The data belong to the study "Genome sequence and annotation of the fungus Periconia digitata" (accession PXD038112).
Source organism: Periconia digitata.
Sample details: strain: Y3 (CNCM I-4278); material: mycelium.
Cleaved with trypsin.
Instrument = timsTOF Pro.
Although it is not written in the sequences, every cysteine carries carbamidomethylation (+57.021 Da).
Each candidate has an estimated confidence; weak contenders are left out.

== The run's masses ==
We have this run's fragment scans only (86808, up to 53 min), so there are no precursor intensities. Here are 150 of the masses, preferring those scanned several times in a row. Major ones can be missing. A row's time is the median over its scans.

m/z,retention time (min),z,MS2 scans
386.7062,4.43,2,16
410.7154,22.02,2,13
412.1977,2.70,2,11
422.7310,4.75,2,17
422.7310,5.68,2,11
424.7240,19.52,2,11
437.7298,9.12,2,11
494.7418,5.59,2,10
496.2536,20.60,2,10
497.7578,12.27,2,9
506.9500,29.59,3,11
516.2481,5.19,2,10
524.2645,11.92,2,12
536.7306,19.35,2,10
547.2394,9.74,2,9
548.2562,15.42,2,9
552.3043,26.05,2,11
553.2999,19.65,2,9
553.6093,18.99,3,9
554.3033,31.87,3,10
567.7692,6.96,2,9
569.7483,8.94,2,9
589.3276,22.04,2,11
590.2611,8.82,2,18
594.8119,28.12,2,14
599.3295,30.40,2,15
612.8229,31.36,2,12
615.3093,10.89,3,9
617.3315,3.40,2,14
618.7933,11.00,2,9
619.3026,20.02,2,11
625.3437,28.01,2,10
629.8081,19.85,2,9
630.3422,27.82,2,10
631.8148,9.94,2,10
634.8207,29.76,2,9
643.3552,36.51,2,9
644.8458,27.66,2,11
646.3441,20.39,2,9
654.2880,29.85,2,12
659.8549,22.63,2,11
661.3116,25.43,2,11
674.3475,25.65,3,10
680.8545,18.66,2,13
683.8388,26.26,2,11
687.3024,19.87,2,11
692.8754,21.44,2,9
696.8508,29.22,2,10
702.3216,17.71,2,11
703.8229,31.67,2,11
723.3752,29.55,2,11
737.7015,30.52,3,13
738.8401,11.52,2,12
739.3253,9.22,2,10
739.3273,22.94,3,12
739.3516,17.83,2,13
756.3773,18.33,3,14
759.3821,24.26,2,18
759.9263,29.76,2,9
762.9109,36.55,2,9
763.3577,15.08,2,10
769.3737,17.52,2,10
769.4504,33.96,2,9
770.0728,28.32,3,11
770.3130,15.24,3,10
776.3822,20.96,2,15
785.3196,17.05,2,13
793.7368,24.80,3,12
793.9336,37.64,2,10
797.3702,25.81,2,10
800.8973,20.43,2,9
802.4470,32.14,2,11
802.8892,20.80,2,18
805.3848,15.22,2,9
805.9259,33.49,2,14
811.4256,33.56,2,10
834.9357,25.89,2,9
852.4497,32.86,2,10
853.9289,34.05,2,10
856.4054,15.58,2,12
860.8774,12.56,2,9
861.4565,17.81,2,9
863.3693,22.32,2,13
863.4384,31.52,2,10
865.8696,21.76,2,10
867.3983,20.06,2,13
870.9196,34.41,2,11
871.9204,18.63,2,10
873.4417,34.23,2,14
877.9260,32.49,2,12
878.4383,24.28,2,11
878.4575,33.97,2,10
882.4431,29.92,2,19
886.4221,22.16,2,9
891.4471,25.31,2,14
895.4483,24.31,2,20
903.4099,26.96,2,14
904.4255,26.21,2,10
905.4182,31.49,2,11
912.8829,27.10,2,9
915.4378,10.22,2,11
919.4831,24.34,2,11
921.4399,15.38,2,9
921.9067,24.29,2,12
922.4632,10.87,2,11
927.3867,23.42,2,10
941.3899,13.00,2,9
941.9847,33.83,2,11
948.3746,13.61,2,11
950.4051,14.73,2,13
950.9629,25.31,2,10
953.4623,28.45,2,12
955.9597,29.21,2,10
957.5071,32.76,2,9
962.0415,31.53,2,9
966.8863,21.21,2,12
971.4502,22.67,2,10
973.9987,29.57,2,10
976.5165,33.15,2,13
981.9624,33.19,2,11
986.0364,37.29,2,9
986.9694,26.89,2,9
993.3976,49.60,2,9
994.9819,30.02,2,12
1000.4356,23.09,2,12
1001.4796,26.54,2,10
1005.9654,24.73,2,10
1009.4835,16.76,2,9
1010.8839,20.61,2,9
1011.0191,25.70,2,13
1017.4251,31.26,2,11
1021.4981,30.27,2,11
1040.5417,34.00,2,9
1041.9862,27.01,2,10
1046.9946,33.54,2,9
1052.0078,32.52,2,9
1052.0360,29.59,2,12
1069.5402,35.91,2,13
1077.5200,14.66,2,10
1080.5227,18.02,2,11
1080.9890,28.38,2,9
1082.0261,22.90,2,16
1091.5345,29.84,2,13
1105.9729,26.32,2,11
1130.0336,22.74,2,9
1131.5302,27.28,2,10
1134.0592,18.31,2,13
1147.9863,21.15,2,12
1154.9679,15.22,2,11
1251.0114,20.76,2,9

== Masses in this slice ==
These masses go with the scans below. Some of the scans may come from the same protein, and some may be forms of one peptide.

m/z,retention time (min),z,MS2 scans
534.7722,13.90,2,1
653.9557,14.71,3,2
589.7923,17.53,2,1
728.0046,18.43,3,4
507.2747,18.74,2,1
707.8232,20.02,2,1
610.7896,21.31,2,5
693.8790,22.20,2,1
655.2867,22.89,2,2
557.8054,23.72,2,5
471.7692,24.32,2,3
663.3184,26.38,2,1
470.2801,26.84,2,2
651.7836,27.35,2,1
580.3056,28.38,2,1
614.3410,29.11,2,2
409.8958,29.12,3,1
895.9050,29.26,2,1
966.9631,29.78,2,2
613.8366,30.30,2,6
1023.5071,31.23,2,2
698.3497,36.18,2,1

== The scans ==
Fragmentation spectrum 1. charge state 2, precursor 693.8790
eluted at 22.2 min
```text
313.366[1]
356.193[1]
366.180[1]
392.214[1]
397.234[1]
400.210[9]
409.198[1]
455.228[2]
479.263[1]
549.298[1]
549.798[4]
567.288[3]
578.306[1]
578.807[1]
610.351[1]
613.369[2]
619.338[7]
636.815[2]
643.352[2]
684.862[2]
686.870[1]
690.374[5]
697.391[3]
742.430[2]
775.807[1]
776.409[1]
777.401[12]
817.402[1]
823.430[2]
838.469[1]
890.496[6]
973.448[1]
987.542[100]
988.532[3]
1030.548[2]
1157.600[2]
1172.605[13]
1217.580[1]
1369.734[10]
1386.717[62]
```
Fragment ions: 392.214 (y4); 619.338 (y7); 690.374 (y8); 777.401 (y9); 890.496 (y10); 987.542 (y11); 1172.605 (y13); 643.352 (y14^2); 400.210 (b4); 610.351 (b6); 697.391 (b7); 549.298 (y12-H2O^2); 549.798 (y12-NH3^2); 578.306 (y13-NH3^2); 479.263 (b5-H2O); 684.862 (precursor-H2O^2); 578.807 (y13-NH3^2 isotope)
Top candidate: TLGQPLSAGGLSSAK, very high, 99%

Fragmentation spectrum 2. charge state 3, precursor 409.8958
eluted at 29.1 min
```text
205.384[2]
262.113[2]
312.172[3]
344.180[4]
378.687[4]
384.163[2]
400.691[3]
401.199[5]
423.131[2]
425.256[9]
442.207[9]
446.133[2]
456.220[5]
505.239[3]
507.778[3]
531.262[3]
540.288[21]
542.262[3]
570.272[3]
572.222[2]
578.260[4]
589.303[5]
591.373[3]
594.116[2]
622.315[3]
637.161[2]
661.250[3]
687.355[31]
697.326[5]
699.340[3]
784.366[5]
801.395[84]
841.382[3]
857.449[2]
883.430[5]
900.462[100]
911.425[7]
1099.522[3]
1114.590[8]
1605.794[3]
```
Fragment ions: 312.172 (y2); 425.256 (y3); 540.288 (y4); 687.355 (y5); 344.180 (y5^2); 801.395 (y6); 401.199 (y6^2); 900.462 (y7); 1114.590 (y9); 784.366 (y6-NH3); 883.430 (y7-NH3)
Top candidate: ITIVNFDLHR, very high, 99%

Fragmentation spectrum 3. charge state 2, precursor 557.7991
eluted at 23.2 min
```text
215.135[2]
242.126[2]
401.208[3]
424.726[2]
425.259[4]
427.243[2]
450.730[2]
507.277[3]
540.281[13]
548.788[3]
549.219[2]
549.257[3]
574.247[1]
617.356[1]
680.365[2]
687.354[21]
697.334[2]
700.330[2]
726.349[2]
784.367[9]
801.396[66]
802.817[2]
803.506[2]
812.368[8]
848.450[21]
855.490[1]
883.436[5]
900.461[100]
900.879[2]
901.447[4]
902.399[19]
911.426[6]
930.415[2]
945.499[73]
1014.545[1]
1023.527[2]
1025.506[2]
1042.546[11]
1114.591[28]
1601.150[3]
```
Against scan 2, the neutral mass is about 113.08 Da lighter. Recurring here: scan 2's y3, y4, y5, y6 and y7.
Fragment ions: 425.259 (y3); 540.281 (y4); 687.354 (y5); 801.396 (y6); 900.461 (y7); 450.730 (y7^2); 507.277 (y8^2); 215.135 (b2); 784.367 (y6-NH3); 883.436 (y7-NH3); 548.788 (precursor-H2O^2); 1114.591 (precursor)
Top candidate: TIVNFDLHR, very high, 99%

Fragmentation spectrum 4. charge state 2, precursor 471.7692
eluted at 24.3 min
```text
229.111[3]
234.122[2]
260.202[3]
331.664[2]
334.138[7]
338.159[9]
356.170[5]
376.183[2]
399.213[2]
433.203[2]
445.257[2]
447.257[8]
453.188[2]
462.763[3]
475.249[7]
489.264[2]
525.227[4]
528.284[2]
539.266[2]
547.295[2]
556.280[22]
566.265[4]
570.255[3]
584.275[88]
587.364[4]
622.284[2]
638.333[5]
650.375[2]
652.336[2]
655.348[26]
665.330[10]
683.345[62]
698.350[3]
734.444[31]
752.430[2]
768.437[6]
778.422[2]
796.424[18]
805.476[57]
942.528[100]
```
Fragment ions: 260.202 (y2); 587.364 (y5); 734.444 (y6); 805.476 (y7); 356.170 (b3); 584.275 (b5); 683.345 (b6); 796.424 (b7); 338.159 (b3-H2O); 453.188 (b4-H2O); 566.265 (b5-H2O); 665.330 (b6-H2O); 778.422 (b7-H2O); 556.280 (a5); 655.348 (a6); 768.437 (a7); 462.763 (precursor-H2O^2); 942.528 (precursor); 334.138 (int AFD); 376.183 (int FDL); 475.249 (int FDLV)
Top candidate: HAFDLVLK, very high, 99%

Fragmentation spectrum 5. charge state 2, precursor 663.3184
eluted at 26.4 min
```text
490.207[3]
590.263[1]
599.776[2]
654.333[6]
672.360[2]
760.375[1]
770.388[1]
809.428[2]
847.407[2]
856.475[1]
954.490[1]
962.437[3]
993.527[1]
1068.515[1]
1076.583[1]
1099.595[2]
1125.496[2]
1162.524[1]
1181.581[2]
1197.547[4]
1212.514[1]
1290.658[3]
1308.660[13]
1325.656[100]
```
Fragment ions: -
Top candidate: none found

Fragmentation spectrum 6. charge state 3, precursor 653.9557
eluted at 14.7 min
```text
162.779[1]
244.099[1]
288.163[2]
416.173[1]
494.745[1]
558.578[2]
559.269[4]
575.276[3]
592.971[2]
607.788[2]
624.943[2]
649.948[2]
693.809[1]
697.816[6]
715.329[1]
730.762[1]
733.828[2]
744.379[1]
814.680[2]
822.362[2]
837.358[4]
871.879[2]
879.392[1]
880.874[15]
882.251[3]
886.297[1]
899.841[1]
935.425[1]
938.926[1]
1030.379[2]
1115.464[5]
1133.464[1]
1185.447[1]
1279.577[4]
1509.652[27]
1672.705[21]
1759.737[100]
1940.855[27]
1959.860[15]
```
Fragment ions: 575.276 (y5); 1279.577 (y10); 697.816 (y11^2); 1509.652 (y12); 1672.705 (y13); 1759.737 (y14); 624.943 (y15^3); 1959.860 (precursor)
Top candidate: SLSYDDYEQQRPESSR, high, 90%

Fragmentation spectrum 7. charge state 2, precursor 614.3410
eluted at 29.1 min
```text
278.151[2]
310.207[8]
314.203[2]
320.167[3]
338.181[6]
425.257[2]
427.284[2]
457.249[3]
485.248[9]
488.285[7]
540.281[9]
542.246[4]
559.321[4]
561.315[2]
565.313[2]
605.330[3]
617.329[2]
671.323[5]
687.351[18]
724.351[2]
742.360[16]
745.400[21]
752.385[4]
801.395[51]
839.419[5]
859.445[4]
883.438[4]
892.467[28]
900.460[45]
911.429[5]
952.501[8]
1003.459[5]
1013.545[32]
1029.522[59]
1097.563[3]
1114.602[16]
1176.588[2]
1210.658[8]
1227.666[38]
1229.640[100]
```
Same neutral mass as scan 2, in a different charge state and at about the same time. The peaks in common include that scan's y3, y4, y5, y6, y7 and y9.
Fragment ions: 425.257 (y3); 540.281 (y4); 687.351 (y5); 801.395 (y6); 900.460 (y7); 1013.545 (y8); 1114.602 (y9); 427.284 (b4); 883.438 (y7-NH3); 1097.563 (y9-NH3); 310.207 (b3-H2O); 605.330 (precursor-H2O^2); 1227.666 (precursor); 314.203 (int TIV)
Top candidate: ITIVNFDLHR, very high, 99%

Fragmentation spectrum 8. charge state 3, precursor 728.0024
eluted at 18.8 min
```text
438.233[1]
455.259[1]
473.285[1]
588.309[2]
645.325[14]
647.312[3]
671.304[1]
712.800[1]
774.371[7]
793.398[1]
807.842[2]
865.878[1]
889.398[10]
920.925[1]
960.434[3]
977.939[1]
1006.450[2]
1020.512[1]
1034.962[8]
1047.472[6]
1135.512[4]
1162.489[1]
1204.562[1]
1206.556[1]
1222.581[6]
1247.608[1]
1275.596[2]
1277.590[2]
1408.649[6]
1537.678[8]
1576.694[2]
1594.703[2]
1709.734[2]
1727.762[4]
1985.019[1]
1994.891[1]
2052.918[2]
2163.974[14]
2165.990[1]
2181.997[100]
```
Fragment ions: 473.285 (y4); 588.309 (y5); 645.325 (y6); 774.371 (y7); 889.398 (y8); 960.434 (y9); 1047.472 (y10); 1162.489 (y11); 1275.596 (y12); 1727.762 (y17); 920.925 (y18^2); 977.939 (y19^2); 1006.450 (y20^2); 671.304 (y20^3); 1034.962 (y21^2); 455.259 (b5); 793.398 (b8); 1020.512 (b11); 1222.581 (b13); 647.312 (b14^2); 1408.649 (b15); 1537.678 (b16); 1594.703 (b17); 1709.734 (b18); 1994.891 (y20-NH3); 438.233 (b5-NH3); 1204.562 (b13-H2O); 1576.694 (b17-H2O); 2181.997 (precursor)
Top candidate: LGGNLNSHGGLDSADEGDINAR, very high, 99%

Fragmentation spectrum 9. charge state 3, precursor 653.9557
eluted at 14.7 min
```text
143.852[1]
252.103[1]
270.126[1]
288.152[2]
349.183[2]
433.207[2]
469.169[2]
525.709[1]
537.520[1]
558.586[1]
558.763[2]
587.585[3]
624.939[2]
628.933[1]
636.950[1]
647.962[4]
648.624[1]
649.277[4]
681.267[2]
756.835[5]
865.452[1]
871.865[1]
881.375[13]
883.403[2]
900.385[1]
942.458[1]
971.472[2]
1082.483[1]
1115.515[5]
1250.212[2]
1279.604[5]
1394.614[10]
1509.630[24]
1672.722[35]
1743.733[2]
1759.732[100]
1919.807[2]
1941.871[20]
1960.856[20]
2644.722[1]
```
The same precursor as scan 6 and at about the same time. Recurring here: scan 6's y10, y12, y13, y14 and y15^3.
Fragment ions: 349.183 (y3); 558.763 (y9^2); 1279.604 (y10); 1394.614 (y11); 1509.630 (y12); 1672.722 (y13); 1759.732 (y14); 624.939 (y15^3); 288.152 (b3); 681.267 (b6); 871.865 (y14-NH3^2); 433.207 (b4-H2O); 647.962 (precursor-H2O^3)
Top candidate: SLSYDDYEQQRPESSR, high, 90%

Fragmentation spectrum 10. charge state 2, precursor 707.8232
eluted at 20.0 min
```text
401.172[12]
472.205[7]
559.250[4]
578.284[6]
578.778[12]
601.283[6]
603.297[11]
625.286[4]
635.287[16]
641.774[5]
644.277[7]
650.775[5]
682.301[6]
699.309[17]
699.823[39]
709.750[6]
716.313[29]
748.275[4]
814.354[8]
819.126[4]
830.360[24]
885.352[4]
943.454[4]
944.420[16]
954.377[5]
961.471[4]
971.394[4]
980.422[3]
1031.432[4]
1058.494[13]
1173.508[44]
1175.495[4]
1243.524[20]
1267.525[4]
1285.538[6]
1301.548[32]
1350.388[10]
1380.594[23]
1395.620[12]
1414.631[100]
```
Fragment ions: 401.172 (y4); 601.283 (y6); 716.313 (y7); 830.360 (y8); 943.454 (y9); 1058.494 (y10); 1173.508 (y11); 1301.548 (y12); 472.205 (b4); 814.354 (b7); 682.301 (b6-NH3); 699.309 (precursor-NH3^2); 1414.631 (precursor)
Top candidate: LQDDLNDSISSAH, very high, 99%

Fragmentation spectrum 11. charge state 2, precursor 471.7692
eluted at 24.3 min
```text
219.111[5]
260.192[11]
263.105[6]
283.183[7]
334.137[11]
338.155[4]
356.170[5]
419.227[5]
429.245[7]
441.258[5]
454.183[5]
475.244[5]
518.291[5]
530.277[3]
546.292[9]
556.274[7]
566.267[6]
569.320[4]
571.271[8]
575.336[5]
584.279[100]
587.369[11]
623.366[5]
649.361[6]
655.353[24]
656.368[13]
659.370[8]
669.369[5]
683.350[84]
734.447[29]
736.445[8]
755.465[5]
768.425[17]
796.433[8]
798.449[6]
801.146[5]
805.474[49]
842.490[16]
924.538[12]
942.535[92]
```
Same precursor as scan 4 and at about the same time. Shared peaks include scan 4's b3, b5, b6, b7, y5, y6 and y7.
Fragment ions: 260.192 (y2); 587.369 (y5); 734.447 (y6); 805.474 (y7); 356.170 (b3); 584.279 (b5); 683.350 (b6); 796.433 (b7); 338.155 (b3-H2O); 566.267 (b5-H2O); 655.353 (a6); 942.535 (precursor); 219.111 (int AF); 334.137 (int AFD)
Top candidate: HAFDLVLK, very high, 99%

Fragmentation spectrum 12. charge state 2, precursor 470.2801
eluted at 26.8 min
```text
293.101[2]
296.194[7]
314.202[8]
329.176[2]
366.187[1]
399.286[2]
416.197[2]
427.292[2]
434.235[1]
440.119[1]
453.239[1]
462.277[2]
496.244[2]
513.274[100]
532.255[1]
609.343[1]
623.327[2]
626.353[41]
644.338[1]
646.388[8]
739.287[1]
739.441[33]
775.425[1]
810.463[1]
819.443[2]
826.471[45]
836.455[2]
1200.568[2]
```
Fragment ions: 513.274 (y5); 626.353 (y6); 739.441 (y7); 826.471 (y8); 314.202 (b3); 427.292 (b4); 496.244 (y5-NH3); 609.343 (y6-NH3); 296.194 (b3-H2O)
Top candidate: LSLLPSGPR, very high, 99%

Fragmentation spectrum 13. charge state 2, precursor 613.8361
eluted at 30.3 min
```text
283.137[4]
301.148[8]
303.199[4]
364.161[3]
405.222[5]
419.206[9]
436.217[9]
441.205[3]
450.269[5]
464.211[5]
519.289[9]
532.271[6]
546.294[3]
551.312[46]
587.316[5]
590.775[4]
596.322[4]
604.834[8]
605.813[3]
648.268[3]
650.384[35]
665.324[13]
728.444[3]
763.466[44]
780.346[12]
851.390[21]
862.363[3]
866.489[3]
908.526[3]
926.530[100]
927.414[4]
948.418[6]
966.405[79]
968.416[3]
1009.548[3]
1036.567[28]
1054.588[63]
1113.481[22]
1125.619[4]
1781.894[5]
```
Fragment ions: 303.199 (y3); 450.269 (y4); 551.312 (y5); 650.384 (y6); 763.466 (y7); 926.530 (y8); 1054.588 (y9); 1125.619 (y10); 301.148 (b3); 464.211 (b4); 908.526 (y8-H2O); 1036.567 (y9-H2O); 519.289 (y9-NH3^2); 283.137 (b3-H2O); 436.217 (a4); 604.834 (precursor-H2O^2)
Top candidate: TAQYLVTFGVK, very high, 99%

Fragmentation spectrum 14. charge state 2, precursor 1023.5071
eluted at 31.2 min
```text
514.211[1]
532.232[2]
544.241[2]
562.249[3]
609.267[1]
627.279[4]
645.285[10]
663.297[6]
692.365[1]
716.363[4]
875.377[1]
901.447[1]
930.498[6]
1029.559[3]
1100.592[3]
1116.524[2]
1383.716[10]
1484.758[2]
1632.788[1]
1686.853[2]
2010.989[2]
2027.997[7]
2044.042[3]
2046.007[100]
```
Fragment ions: 716.363 (y6); 930.498 (y8); 1029.559 (y9); 1100.592 (y10); 1383.716 (y13); 692.365 (y13^2); 1484.758 (y14); 1686.853 (y16); 901.447 (y17^2); 562.249 (b5); 663.297 (b6); 875.377 (b8); 1116.524 (b11); 544.241 (b5-H2O); 645.285 (b6-H2O); 2046.007 (precursor)
Top candidate: IMDTTTPDAAVTLNAQLDR, very high, 99%

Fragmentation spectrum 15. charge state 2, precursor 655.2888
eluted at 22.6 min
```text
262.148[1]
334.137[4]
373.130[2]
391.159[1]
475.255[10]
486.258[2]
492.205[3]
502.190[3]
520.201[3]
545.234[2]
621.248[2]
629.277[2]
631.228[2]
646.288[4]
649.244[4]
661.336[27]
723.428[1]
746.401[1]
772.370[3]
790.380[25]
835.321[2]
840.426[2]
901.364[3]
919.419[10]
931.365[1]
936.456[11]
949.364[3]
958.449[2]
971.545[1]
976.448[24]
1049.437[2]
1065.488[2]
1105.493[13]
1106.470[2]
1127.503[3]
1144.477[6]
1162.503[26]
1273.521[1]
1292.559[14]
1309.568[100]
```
Fragment ions: 262.148 (y2); 475.255 (y4); 661.336 (y5); 790.380 (y6); 919.419 (y7); 976.448 (y8); 1105.493 (y9); 1162.503 (y10); 334.137 (b3); 391.159 (b4); 520.201 (b5); 649.244 (b6); 835.321 (b7); 949.364 (b8); 772.370 (y6-H2O); 1144.477 (y10-H2O); 502.190 (b5-H2O); 631.228 (b6-H2O); 931.365 (b8-H2O); 492.205 (a5); 621.248 (a6); 646.288 (precursor-H2O^2); 1309.568 (precursor)
Top candidate: FGEGEEWNVSR, very high, 99%

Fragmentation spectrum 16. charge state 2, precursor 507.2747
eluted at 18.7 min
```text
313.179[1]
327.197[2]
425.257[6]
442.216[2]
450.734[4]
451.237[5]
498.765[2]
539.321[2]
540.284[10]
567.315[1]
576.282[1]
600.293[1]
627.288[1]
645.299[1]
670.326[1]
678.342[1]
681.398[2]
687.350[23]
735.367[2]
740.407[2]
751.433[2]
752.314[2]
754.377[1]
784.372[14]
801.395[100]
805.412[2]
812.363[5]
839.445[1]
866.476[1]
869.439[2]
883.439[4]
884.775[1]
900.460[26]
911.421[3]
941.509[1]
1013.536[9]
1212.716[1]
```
Compared with scan 3, the neutral mass is about 101.05 Da lighter. The peaks in common include scan 3's y3, y4, y5, y6, y7 and y7^2.
Fragment ions: 425.257 (y3); 540.284 (y4); 687.350 (y5); 801.395 (y6); 900.460 (y7); 450.734 (y7^2); 327.197 (b3); 670.326 (y5-NH3); 784.372 (y6-NH3); 883.439 (y7-NH3); 442.216 (y7-NH3^2); 498.765 (precursor-NH3^2)
Top candidate: IVNFDLHR, very high, 99%

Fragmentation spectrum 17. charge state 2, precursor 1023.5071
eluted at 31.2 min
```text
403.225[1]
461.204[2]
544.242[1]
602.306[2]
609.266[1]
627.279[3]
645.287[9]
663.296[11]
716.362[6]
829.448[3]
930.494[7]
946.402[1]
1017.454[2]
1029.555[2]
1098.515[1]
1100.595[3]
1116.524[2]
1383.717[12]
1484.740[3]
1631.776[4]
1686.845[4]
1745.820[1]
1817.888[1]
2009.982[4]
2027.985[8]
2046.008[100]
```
The same precursor as scan 14 and at about the same time. The peaks in common include scan 14's b11, y6, y8, y9, y10, y13, y14 and y16.
Fragment ions: 403.225 (y3); 716.362 (y6); 829.448 (y7); 930.494 (y8); 1029.555 (y9); 1100.595 (y10); 1383.717 (y13); 1484.740 (y14); 1686.845 (y16); 461.204 (b4); 663.296 (b6); 946.402 (b9); 1017.454 (b10); 1116.524 (b11); 544.242 (b5-H2O); 645.287 (b6-H2O); 1098.515 (b11-H2O); 2046.008 (precursor)
Top candidate: IMDTTTPDAAVTLNAQLDR, very high, 99%

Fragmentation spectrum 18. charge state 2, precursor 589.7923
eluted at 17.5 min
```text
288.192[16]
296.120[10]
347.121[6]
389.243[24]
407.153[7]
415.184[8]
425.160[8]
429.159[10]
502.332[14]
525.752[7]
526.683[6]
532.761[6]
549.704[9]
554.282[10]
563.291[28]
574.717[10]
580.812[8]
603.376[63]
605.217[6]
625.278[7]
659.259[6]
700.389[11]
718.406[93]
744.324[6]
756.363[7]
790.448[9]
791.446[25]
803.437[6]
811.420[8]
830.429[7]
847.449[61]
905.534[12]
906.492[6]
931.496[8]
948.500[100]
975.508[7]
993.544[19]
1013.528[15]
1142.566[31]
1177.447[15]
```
Fragment ions: 389.243 (y3); 502.332 (y4); 603.376 (y5); 718.406 (y6); 847.449 (y7); 948.500 (y8); 700.389 (y6-H2O); 830.429 (y7-NH3); 659.259 (b6-H2O)
Top candidate: ETTEDTITIR, very high, 99%

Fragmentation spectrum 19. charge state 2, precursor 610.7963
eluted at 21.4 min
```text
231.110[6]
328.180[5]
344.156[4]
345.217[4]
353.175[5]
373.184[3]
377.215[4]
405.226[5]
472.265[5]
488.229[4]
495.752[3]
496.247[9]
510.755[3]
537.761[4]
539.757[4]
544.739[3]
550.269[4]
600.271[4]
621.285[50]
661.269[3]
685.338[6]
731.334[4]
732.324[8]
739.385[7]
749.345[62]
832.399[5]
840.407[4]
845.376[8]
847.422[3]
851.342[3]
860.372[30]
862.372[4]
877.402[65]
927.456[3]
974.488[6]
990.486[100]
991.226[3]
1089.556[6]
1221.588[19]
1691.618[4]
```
Fragment ions: 377.215 (y3); 621.285 (y5); 749.345 (y6); 877.402 (y7); 990.486 (y8); 495.752 (y8^2); 1089.556 (y9); 472.265 (b4); 731.334 (y6-H2O); 732.324 (y6-NH3); 860.372 (y7-NH3)
Top candidate: MVLQQEDVMK, very high, 99%

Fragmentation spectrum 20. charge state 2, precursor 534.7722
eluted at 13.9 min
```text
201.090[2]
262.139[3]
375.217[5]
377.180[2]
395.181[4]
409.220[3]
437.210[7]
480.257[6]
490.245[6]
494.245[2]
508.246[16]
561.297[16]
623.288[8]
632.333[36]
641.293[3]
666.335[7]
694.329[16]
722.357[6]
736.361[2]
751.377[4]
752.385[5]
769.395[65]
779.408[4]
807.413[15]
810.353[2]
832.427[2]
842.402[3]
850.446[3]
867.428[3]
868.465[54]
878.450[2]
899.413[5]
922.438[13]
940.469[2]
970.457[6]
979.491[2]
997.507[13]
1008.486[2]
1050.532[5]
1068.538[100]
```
Fragment ions: 262.139 (y2); 375.217 (y3); 561.297 (y4); 632.333 (y5); 769.395 (y6); 868.465 (y7); 997.507 (y8); 437.210 (b4); 508.246 (b5); 694.329 (b6); 807.413 (b7); 922.438 (b8); 751.377 (y6-H2O); 850.446 (y7-H2O); 979.491 (y8-H2O); 490.245 (b5-H2O); 409.220 (a4); 480.257 (a5); 666.335 (a6); 1068.538 (precursor); 395.181 (int HAW)
Top candidate: AEVHAWIDK, very high, 99%

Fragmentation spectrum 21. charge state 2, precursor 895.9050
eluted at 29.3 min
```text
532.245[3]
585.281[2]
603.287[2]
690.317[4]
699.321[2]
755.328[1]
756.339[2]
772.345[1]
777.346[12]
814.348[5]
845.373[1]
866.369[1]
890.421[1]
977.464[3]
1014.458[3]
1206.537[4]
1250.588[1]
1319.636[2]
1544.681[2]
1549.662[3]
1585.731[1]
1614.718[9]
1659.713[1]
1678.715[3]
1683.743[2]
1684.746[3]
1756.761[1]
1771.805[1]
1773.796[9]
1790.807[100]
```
Relative to scan 10, this peptide measures about 376.16 Da heavier. Shared peaks include scan 10's b7. Moved by the same mass: scan 10's y4 to 777.346 (y8 here), y6 to 977.464 (y10 here), y8 to 1206.537 (y12 here), y11 to 1549.662 (y15 here).
Fragment ions: 532.245 (y5); 603.287 (y6); 690.317 (y7); 777.346 (y8); 890.421 (y9); 977.464 (y10); 1206.537 (y12); 1549.662 (y15); 585.281 (b5); 699.321 (b6); 814.348 (b7); 1014.458 (b9); 772.345 (b14^2); 1614.718 (b15); 1659.713 (y16-H2O); 1683.743 (b16-H2O); 1684.746 (b16-NH3); 1790.807 (precursor)
Top candidate: LQDDLNDSISSAHFASA, very high, 99%

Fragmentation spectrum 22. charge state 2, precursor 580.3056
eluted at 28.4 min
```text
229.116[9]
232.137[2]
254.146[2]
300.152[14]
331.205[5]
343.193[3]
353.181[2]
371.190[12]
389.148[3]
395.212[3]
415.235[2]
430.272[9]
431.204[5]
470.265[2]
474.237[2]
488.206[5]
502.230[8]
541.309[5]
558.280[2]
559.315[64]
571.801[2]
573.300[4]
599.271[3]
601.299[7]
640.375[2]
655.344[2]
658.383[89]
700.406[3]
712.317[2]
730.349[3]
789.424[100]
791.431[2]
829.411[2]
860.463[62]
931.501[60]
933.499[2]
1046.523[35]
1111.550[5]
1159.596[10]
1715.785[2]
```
Fragment ions: 232.137 (y2); 331.205 (y3); 430.272 (y4); 559.315 (y5); 658.383 (y6); 789.424 (y7); 395.212 (y7^2); 860.463 (y8); 931.501 (y9); 1046.523 (y10); 229.116 (b2); 300.152 (b3); 371.190 (b4); 502.230 (b5); 601.299 (b6); 730.349 (b7); 829.411 (b8); 541.309 (y5-H2O); 640.375 (y6-H2O); 353.181 (b4-H2O); 712.317 (b7-H2O); 343.193 (a4); 474.237 (a5); 573.300 (a6); 571.801 (precursor-NH3^2); 389.148 (int DAAM)
Top candidate: LDAAMVEVVGR, very high, 99%

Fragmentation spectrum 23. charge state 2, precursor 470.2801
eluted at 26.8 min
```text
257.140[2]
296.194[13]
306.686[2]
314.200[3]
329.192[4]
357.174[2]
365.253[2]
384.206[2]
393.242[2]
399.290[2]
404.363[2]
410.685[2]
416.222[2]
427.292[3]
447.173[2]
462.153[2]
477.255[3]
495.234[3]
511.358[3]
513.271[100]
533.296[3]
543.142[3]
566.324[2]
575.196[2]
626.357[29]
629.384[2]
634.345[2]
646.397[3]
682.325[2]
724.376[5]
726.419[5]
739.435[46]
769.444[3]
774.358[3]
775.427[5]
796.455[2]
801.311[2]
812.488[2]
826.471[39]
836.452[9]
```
The same precursor as scan 12 and at about the same time. Recurring here: scan 12's b3, b4, y5, y6, y7 and y8.
Fragment ions: 329.192 (y3); 416.222 (y4); 513.271 (y5); 257.140 (y5^2); 626.357 (y6); 739.435 (y7); 826.471 (y8); 314.200 (b3); 427.292 (b4); 296.194 (b3-H2O); 399.290 (a4)
Top candidate: LSLLPSGPR, very high, 99%

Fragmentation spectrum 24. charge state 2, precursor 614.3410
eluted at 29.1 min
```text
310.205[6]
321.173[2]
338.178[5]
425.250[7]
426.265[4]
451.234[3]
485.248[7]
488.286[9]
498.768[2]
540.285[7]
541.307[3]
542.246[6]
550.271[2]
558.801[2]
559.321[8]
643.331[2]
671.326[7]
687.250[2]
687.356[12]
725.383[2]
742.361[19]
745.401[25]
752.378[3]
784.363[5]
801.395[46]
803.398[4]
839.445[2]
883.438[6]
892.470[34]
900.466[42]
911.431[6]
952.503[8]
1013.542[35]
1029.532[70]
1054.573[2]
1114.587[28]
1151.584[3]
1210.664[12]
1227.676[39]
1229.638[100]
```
The same precursor as scan 7 and at about the same time. Recurring here: scan 7's y4, y5, y6, y7, y8 and y9.
Fragment ions: 540.285 (y4); 687.356 (y5); 801.395 (y6); 900.466 (y7); 1013.542 (y8); 1114.587 (y9); 784.363 (y6-NH3); 883.438 (y7-NH3); 498.768 (y8-NH3^2); 310.205 (b3-H2O); 1227.676 (precursor)
Top candidate: ITIVNFDLHR, very high, 99%

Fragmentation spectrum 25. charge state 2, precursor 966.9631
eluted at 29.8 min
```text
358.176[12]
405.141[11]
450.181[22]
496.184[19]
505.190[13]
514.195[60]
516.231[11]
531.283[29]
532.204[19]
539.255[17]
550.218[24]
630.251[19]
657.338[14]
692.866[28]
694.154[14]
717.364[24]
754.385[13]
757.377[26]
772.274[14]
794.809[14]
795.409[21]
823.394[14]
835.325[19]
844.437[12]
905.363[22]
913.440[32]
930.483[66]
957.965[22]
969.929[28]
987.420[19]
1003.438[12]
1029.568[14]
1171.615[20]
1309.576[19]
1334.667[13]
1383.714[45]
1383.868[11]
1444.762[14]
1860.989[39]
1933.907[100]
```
Relative to scan 14, the neutral mass is about 113.09 Da lighter. The peaks in common include scan 14's y8, y9 and y13. Moved by the same mass: that scan's b6 to 550.218 (b5 here), b11 to 1003.438 (b10 here).
Fragment ions: 531.283 (y4); 930.483 (y8); 1029.568 (y9); 1383.714 (y13); 550.218 (b5); 1003.438 (b10); 532.204 (b5-H2O); 957.965 (precursor-H2O^2)
Top candidate: MDTTTPDAAVTLNAQLDR, low, 60%

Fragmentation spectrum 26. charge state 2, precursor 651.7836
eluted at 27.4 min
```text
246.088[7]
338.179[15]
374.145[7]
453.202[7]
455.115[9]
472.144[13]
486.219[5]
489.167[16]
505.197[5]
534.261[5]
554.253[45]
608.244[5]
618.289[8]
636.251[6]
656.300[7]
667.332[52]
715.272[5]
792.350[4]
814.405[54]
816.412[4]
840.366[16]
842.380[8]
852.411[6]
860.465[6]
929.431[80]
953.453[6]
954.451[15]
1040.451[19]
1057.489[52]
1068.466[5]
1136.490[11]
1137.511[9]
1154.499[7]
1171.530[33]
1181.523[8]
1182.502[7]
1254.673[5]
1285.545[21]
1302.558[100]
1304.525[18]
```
Fragment ions: 338.179 (y2); 453.202 (y3); 554.253 (y4); 667.332 (y5); 814.405 (y6); 929.431 (y7); 1057.489 (y8); 1171.530 (y9); 246.088 (b2); 374.145 (b3); 489.167 (b4); 636.251 (b5); 1040.451 (y8-NH3); 1154.499 (y9-NH3); 472.144 (b4-NH3); 608.244 (a5); 505.197 (int NQDF)
Top candidate: MNQDFLTDYR, very high, 99%

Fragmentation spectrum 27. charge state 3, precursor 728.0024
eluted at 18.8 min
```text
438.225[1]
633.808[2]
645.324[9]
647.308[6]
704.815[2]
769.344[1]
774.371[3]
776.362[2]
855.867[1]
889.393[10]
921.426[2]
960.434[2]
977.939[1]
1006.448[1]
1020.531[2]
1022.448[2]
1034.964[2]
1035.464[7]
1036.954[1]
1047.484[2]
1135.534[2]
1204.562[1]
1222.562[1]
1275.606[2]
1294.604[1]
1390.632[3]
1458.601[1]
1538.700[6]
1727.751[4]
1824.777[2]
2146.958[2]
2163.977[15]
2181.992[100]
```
Same precursor as scan 8 and at about the same time. Shared peaks include scan 8's y7, y8, y9, y10, y17, y19^2, y20^2 and y21^2.
Fragment ions: 645.324 (y6); 774.371 (y7); 889.393 (y8); 960.434 (y9); 1047.484 (y10); 1727.751 (y17); 977.939 (y19^2); 1006.448 (y20^2); 1034.964 (y21^2); 1020.531 (b11); 1135.534 (b12); 1222.562 (b13); 647.308 (b14^2); 704.815 (b15^2); 769.344 (b16^2); 855.867 (y17-NH3^2); 438.225 (b5-NH3); 776.362 (b8-NH3); 1204.562 (b13-H2O); 1275.606 (b14-H2O); 1390.632 (b15-H2O); 2181.992 (precursor)
Top candidate: LGGNLNSHGGLDSADEGDINAR, very high, 99%

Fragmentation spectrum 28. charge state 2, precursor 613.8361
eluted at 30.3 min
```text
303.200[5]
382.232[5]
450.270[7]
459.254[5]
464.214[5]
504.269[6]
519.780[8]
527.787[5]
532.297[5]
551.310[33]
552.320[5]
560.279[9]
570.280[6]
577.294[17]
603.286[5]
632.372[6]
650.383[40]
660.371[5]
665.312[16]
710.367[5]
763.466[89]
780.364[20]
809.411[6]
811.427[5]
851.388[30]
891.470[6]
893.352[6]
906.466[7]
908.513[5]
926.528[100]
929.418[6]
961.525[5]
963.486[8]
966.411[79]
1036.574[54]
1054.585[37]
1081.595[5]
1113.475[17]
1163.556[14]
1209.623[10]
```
The same precursor as scan 13 and at about the same time. Recurring here: scan 13's b4, y3, y4, y5, y6, y7, y8 and y9.
Fragment ions: 303.200 (y3); 450.270 (y4); 551.310 (y5); 650.383 (y6); 763.466 (y7); 926.528 (y8); 1054.585 (y9); 464.214 (b4); 577.294 (b5); 632.372 (y6-H2O); 908.513 (y8-H2O); 1036.574 (y9-H2O); 906.466 (b8-H2O); 963.486 (b9-H2O)
Top candidate: TAQYLVTFGVK, very high, 99%

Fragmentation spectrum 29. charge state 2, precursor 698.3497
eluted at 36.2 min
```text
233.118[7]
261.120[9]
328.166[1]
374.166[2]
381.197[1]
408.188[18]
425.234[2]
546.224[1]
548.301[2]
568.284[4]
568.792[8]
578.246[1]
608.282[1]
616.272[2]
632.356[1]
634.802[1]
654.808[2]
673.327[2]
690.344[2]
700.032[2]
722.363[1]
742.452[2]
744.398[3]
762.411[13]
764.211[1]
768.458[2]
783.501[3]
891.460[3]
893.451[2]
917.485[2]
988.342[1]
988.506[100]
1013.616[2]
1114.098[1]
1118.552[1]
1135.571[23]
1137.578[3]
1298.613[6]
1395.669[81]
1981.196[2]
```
Fragment ions: 762.411 (y6); 891.460 (y7); 988.506 (y8); 1135.571 (y9); 568.284 (y9^2); 261.120 (b2); 408.188 (b3); 744.398 (y6-H2O); 1118.552 (y9-NH3); 616.272 (b5-H2O); 374.166 (int FPE)
Top candidate: PYFPETLELMR, high, 90%

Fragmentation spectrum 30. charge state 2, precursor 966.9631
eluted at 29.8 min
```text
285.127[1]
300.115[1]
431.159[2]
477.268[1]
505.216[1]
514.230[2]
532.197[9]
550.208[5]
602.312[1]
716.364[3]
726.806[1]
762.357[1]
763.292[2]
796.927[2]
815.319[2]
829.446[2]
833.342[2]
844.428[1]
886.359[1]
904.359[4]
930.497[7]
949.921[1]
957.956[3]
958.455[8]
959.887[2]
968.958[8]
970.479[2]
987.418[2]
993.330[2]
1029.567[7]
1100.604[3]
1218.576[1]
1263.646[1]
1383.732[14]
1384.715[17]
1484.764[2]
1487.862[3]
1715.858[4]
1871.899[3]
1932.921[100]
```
Relative to scan 14, the neutral mass is about 113.09 Da lighter. Recurring here: scan 14's y6, y8, y9, y10, y13 and y14. Shifted by that mass: that scan's b6 to 550.208 (b5 here).
Fragment ions: 716.364 (y6); 829.446 (y7); 930.497 (y8); 1029.567 (y9); 1100.604 (y10); 1383.732 (y13); 1484.764 (y14); 550.208 (b5); 833.342 (b8); 904.359 (b9); 431.159 (b4-H2O); 532.197 (b5-H2O); 815.319 (b8-H2O); 886.359 (b9-H2O); 957.956 (precursor-H2O^2); 958.455 (precursor-NH3^2); 1932.921 (precursor)
Top candidate: MDTTTPDAAVTLNAQLDR, high, 90%

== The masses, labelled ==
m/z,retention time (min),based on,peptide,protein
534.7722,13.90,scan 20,AEVHAWIDK,Uncharacterized protein (A0A9W4XXD6)
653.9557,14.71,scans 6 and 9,SLSYDDYEQQRPESSR,Uncharacterized protein (A0A9W4XXD6)
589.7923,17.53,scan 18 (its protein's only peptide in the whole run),ETTEDTITIR,HECT-type E3 ubiquitin transferase (A0A9W4UCC2) (rests on one peptide)
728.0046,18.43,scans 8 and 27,LGGNLNSHGGLDSADEGDINAR,Uncharacterized protein (A0A9W4XXD6)
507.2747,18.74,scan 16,IVNFDLHR,Uncharacterized protein (A0A9W4XXD6)
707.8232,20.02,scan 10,LQDDLNDSISSAH,Uncharacterized protein (A0A9W4XXD6)
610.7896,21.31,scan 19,MVLQQEDVMK,Methionine aminopeptidase 2 (A0A9W4UPX1)
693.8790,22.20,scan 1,TLGQPLSAGGLSSAK,Uncharacterized protein (A0A9W4XXD6)
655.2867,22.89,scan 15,FGEGEEWNVSR,Uncharacterized protein (A0A9W4XXD6)
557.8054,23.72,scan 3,TIVNFDLHR,Uncharacterized protein (A0A9W4XXD6)
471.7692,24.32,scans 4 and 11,HAFDLVLK,Uncharacterized protein (A0A9W4XXD6)
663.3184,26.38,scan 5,unlabelled,-
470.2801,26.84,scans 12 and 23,LSLLPSGPR,Uncharacterized protein (A0A9W4XXD6)
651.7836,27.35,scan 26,MNQDFLTDYR,Methionine aminopeptidase 2 (A0A9W4UPX1)
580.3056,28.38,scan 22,LDAAMVEVVGR,Uncharacterized protein (A0A9W4XXD6)
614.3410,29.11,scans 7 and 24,ITIVNFDLHR,Uncharacterized protein (A0A9W4XXD6)
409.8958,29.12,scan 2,ITIVNFDLHR,Uncharacterized protein (A0A9W4XXD6)
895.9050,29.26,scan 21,LQDDLNDSISSAHFASA,Uncharacterized protein (A0A9W4XXD6)
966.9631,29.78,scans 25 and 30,MDTTTPDAAVTLNAQLDR,Uncharacterized protein (A0A9W4XXD6)
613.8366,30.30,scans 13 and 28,TAQYLVTFGVK,Uncharacterized protein (A0A9W4XXD6)
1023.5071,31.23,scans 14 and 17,IMDTTTPDAAVTLNAQLDR,Uncharacterized protein (A0A9W4XXD6)
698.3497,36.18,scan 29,PYFPETLELMR,Uncharacterized protein (A0A9W4XXD6)

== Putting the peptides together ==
- Scans 1, 2, 3, 4, 6, 7, 8, 9, 10, 11, 12, 13, 14, 15, 16, 17, 20, 21, 22, 23, 24, 27, 28, 29 and 30: 17 peptides of Uncharacterized protein (PDIGIT_LOCUS10680, A0A9W4XXD6). These scans cover residues 23-38, 99-113, 158-166, 180-198, 200-226, 237-275, 282-292, 294-304 and 312-333 of its 394 residues. Scan 25 may belong here too.
- Scans 19 and 26: 2 peptides of Methionine aminopeptidase 2 (PDIGIT_LOCUS11757, A0A9W4UPX1). These scans cover residues 127-136 and 212-221 of its 450 residues.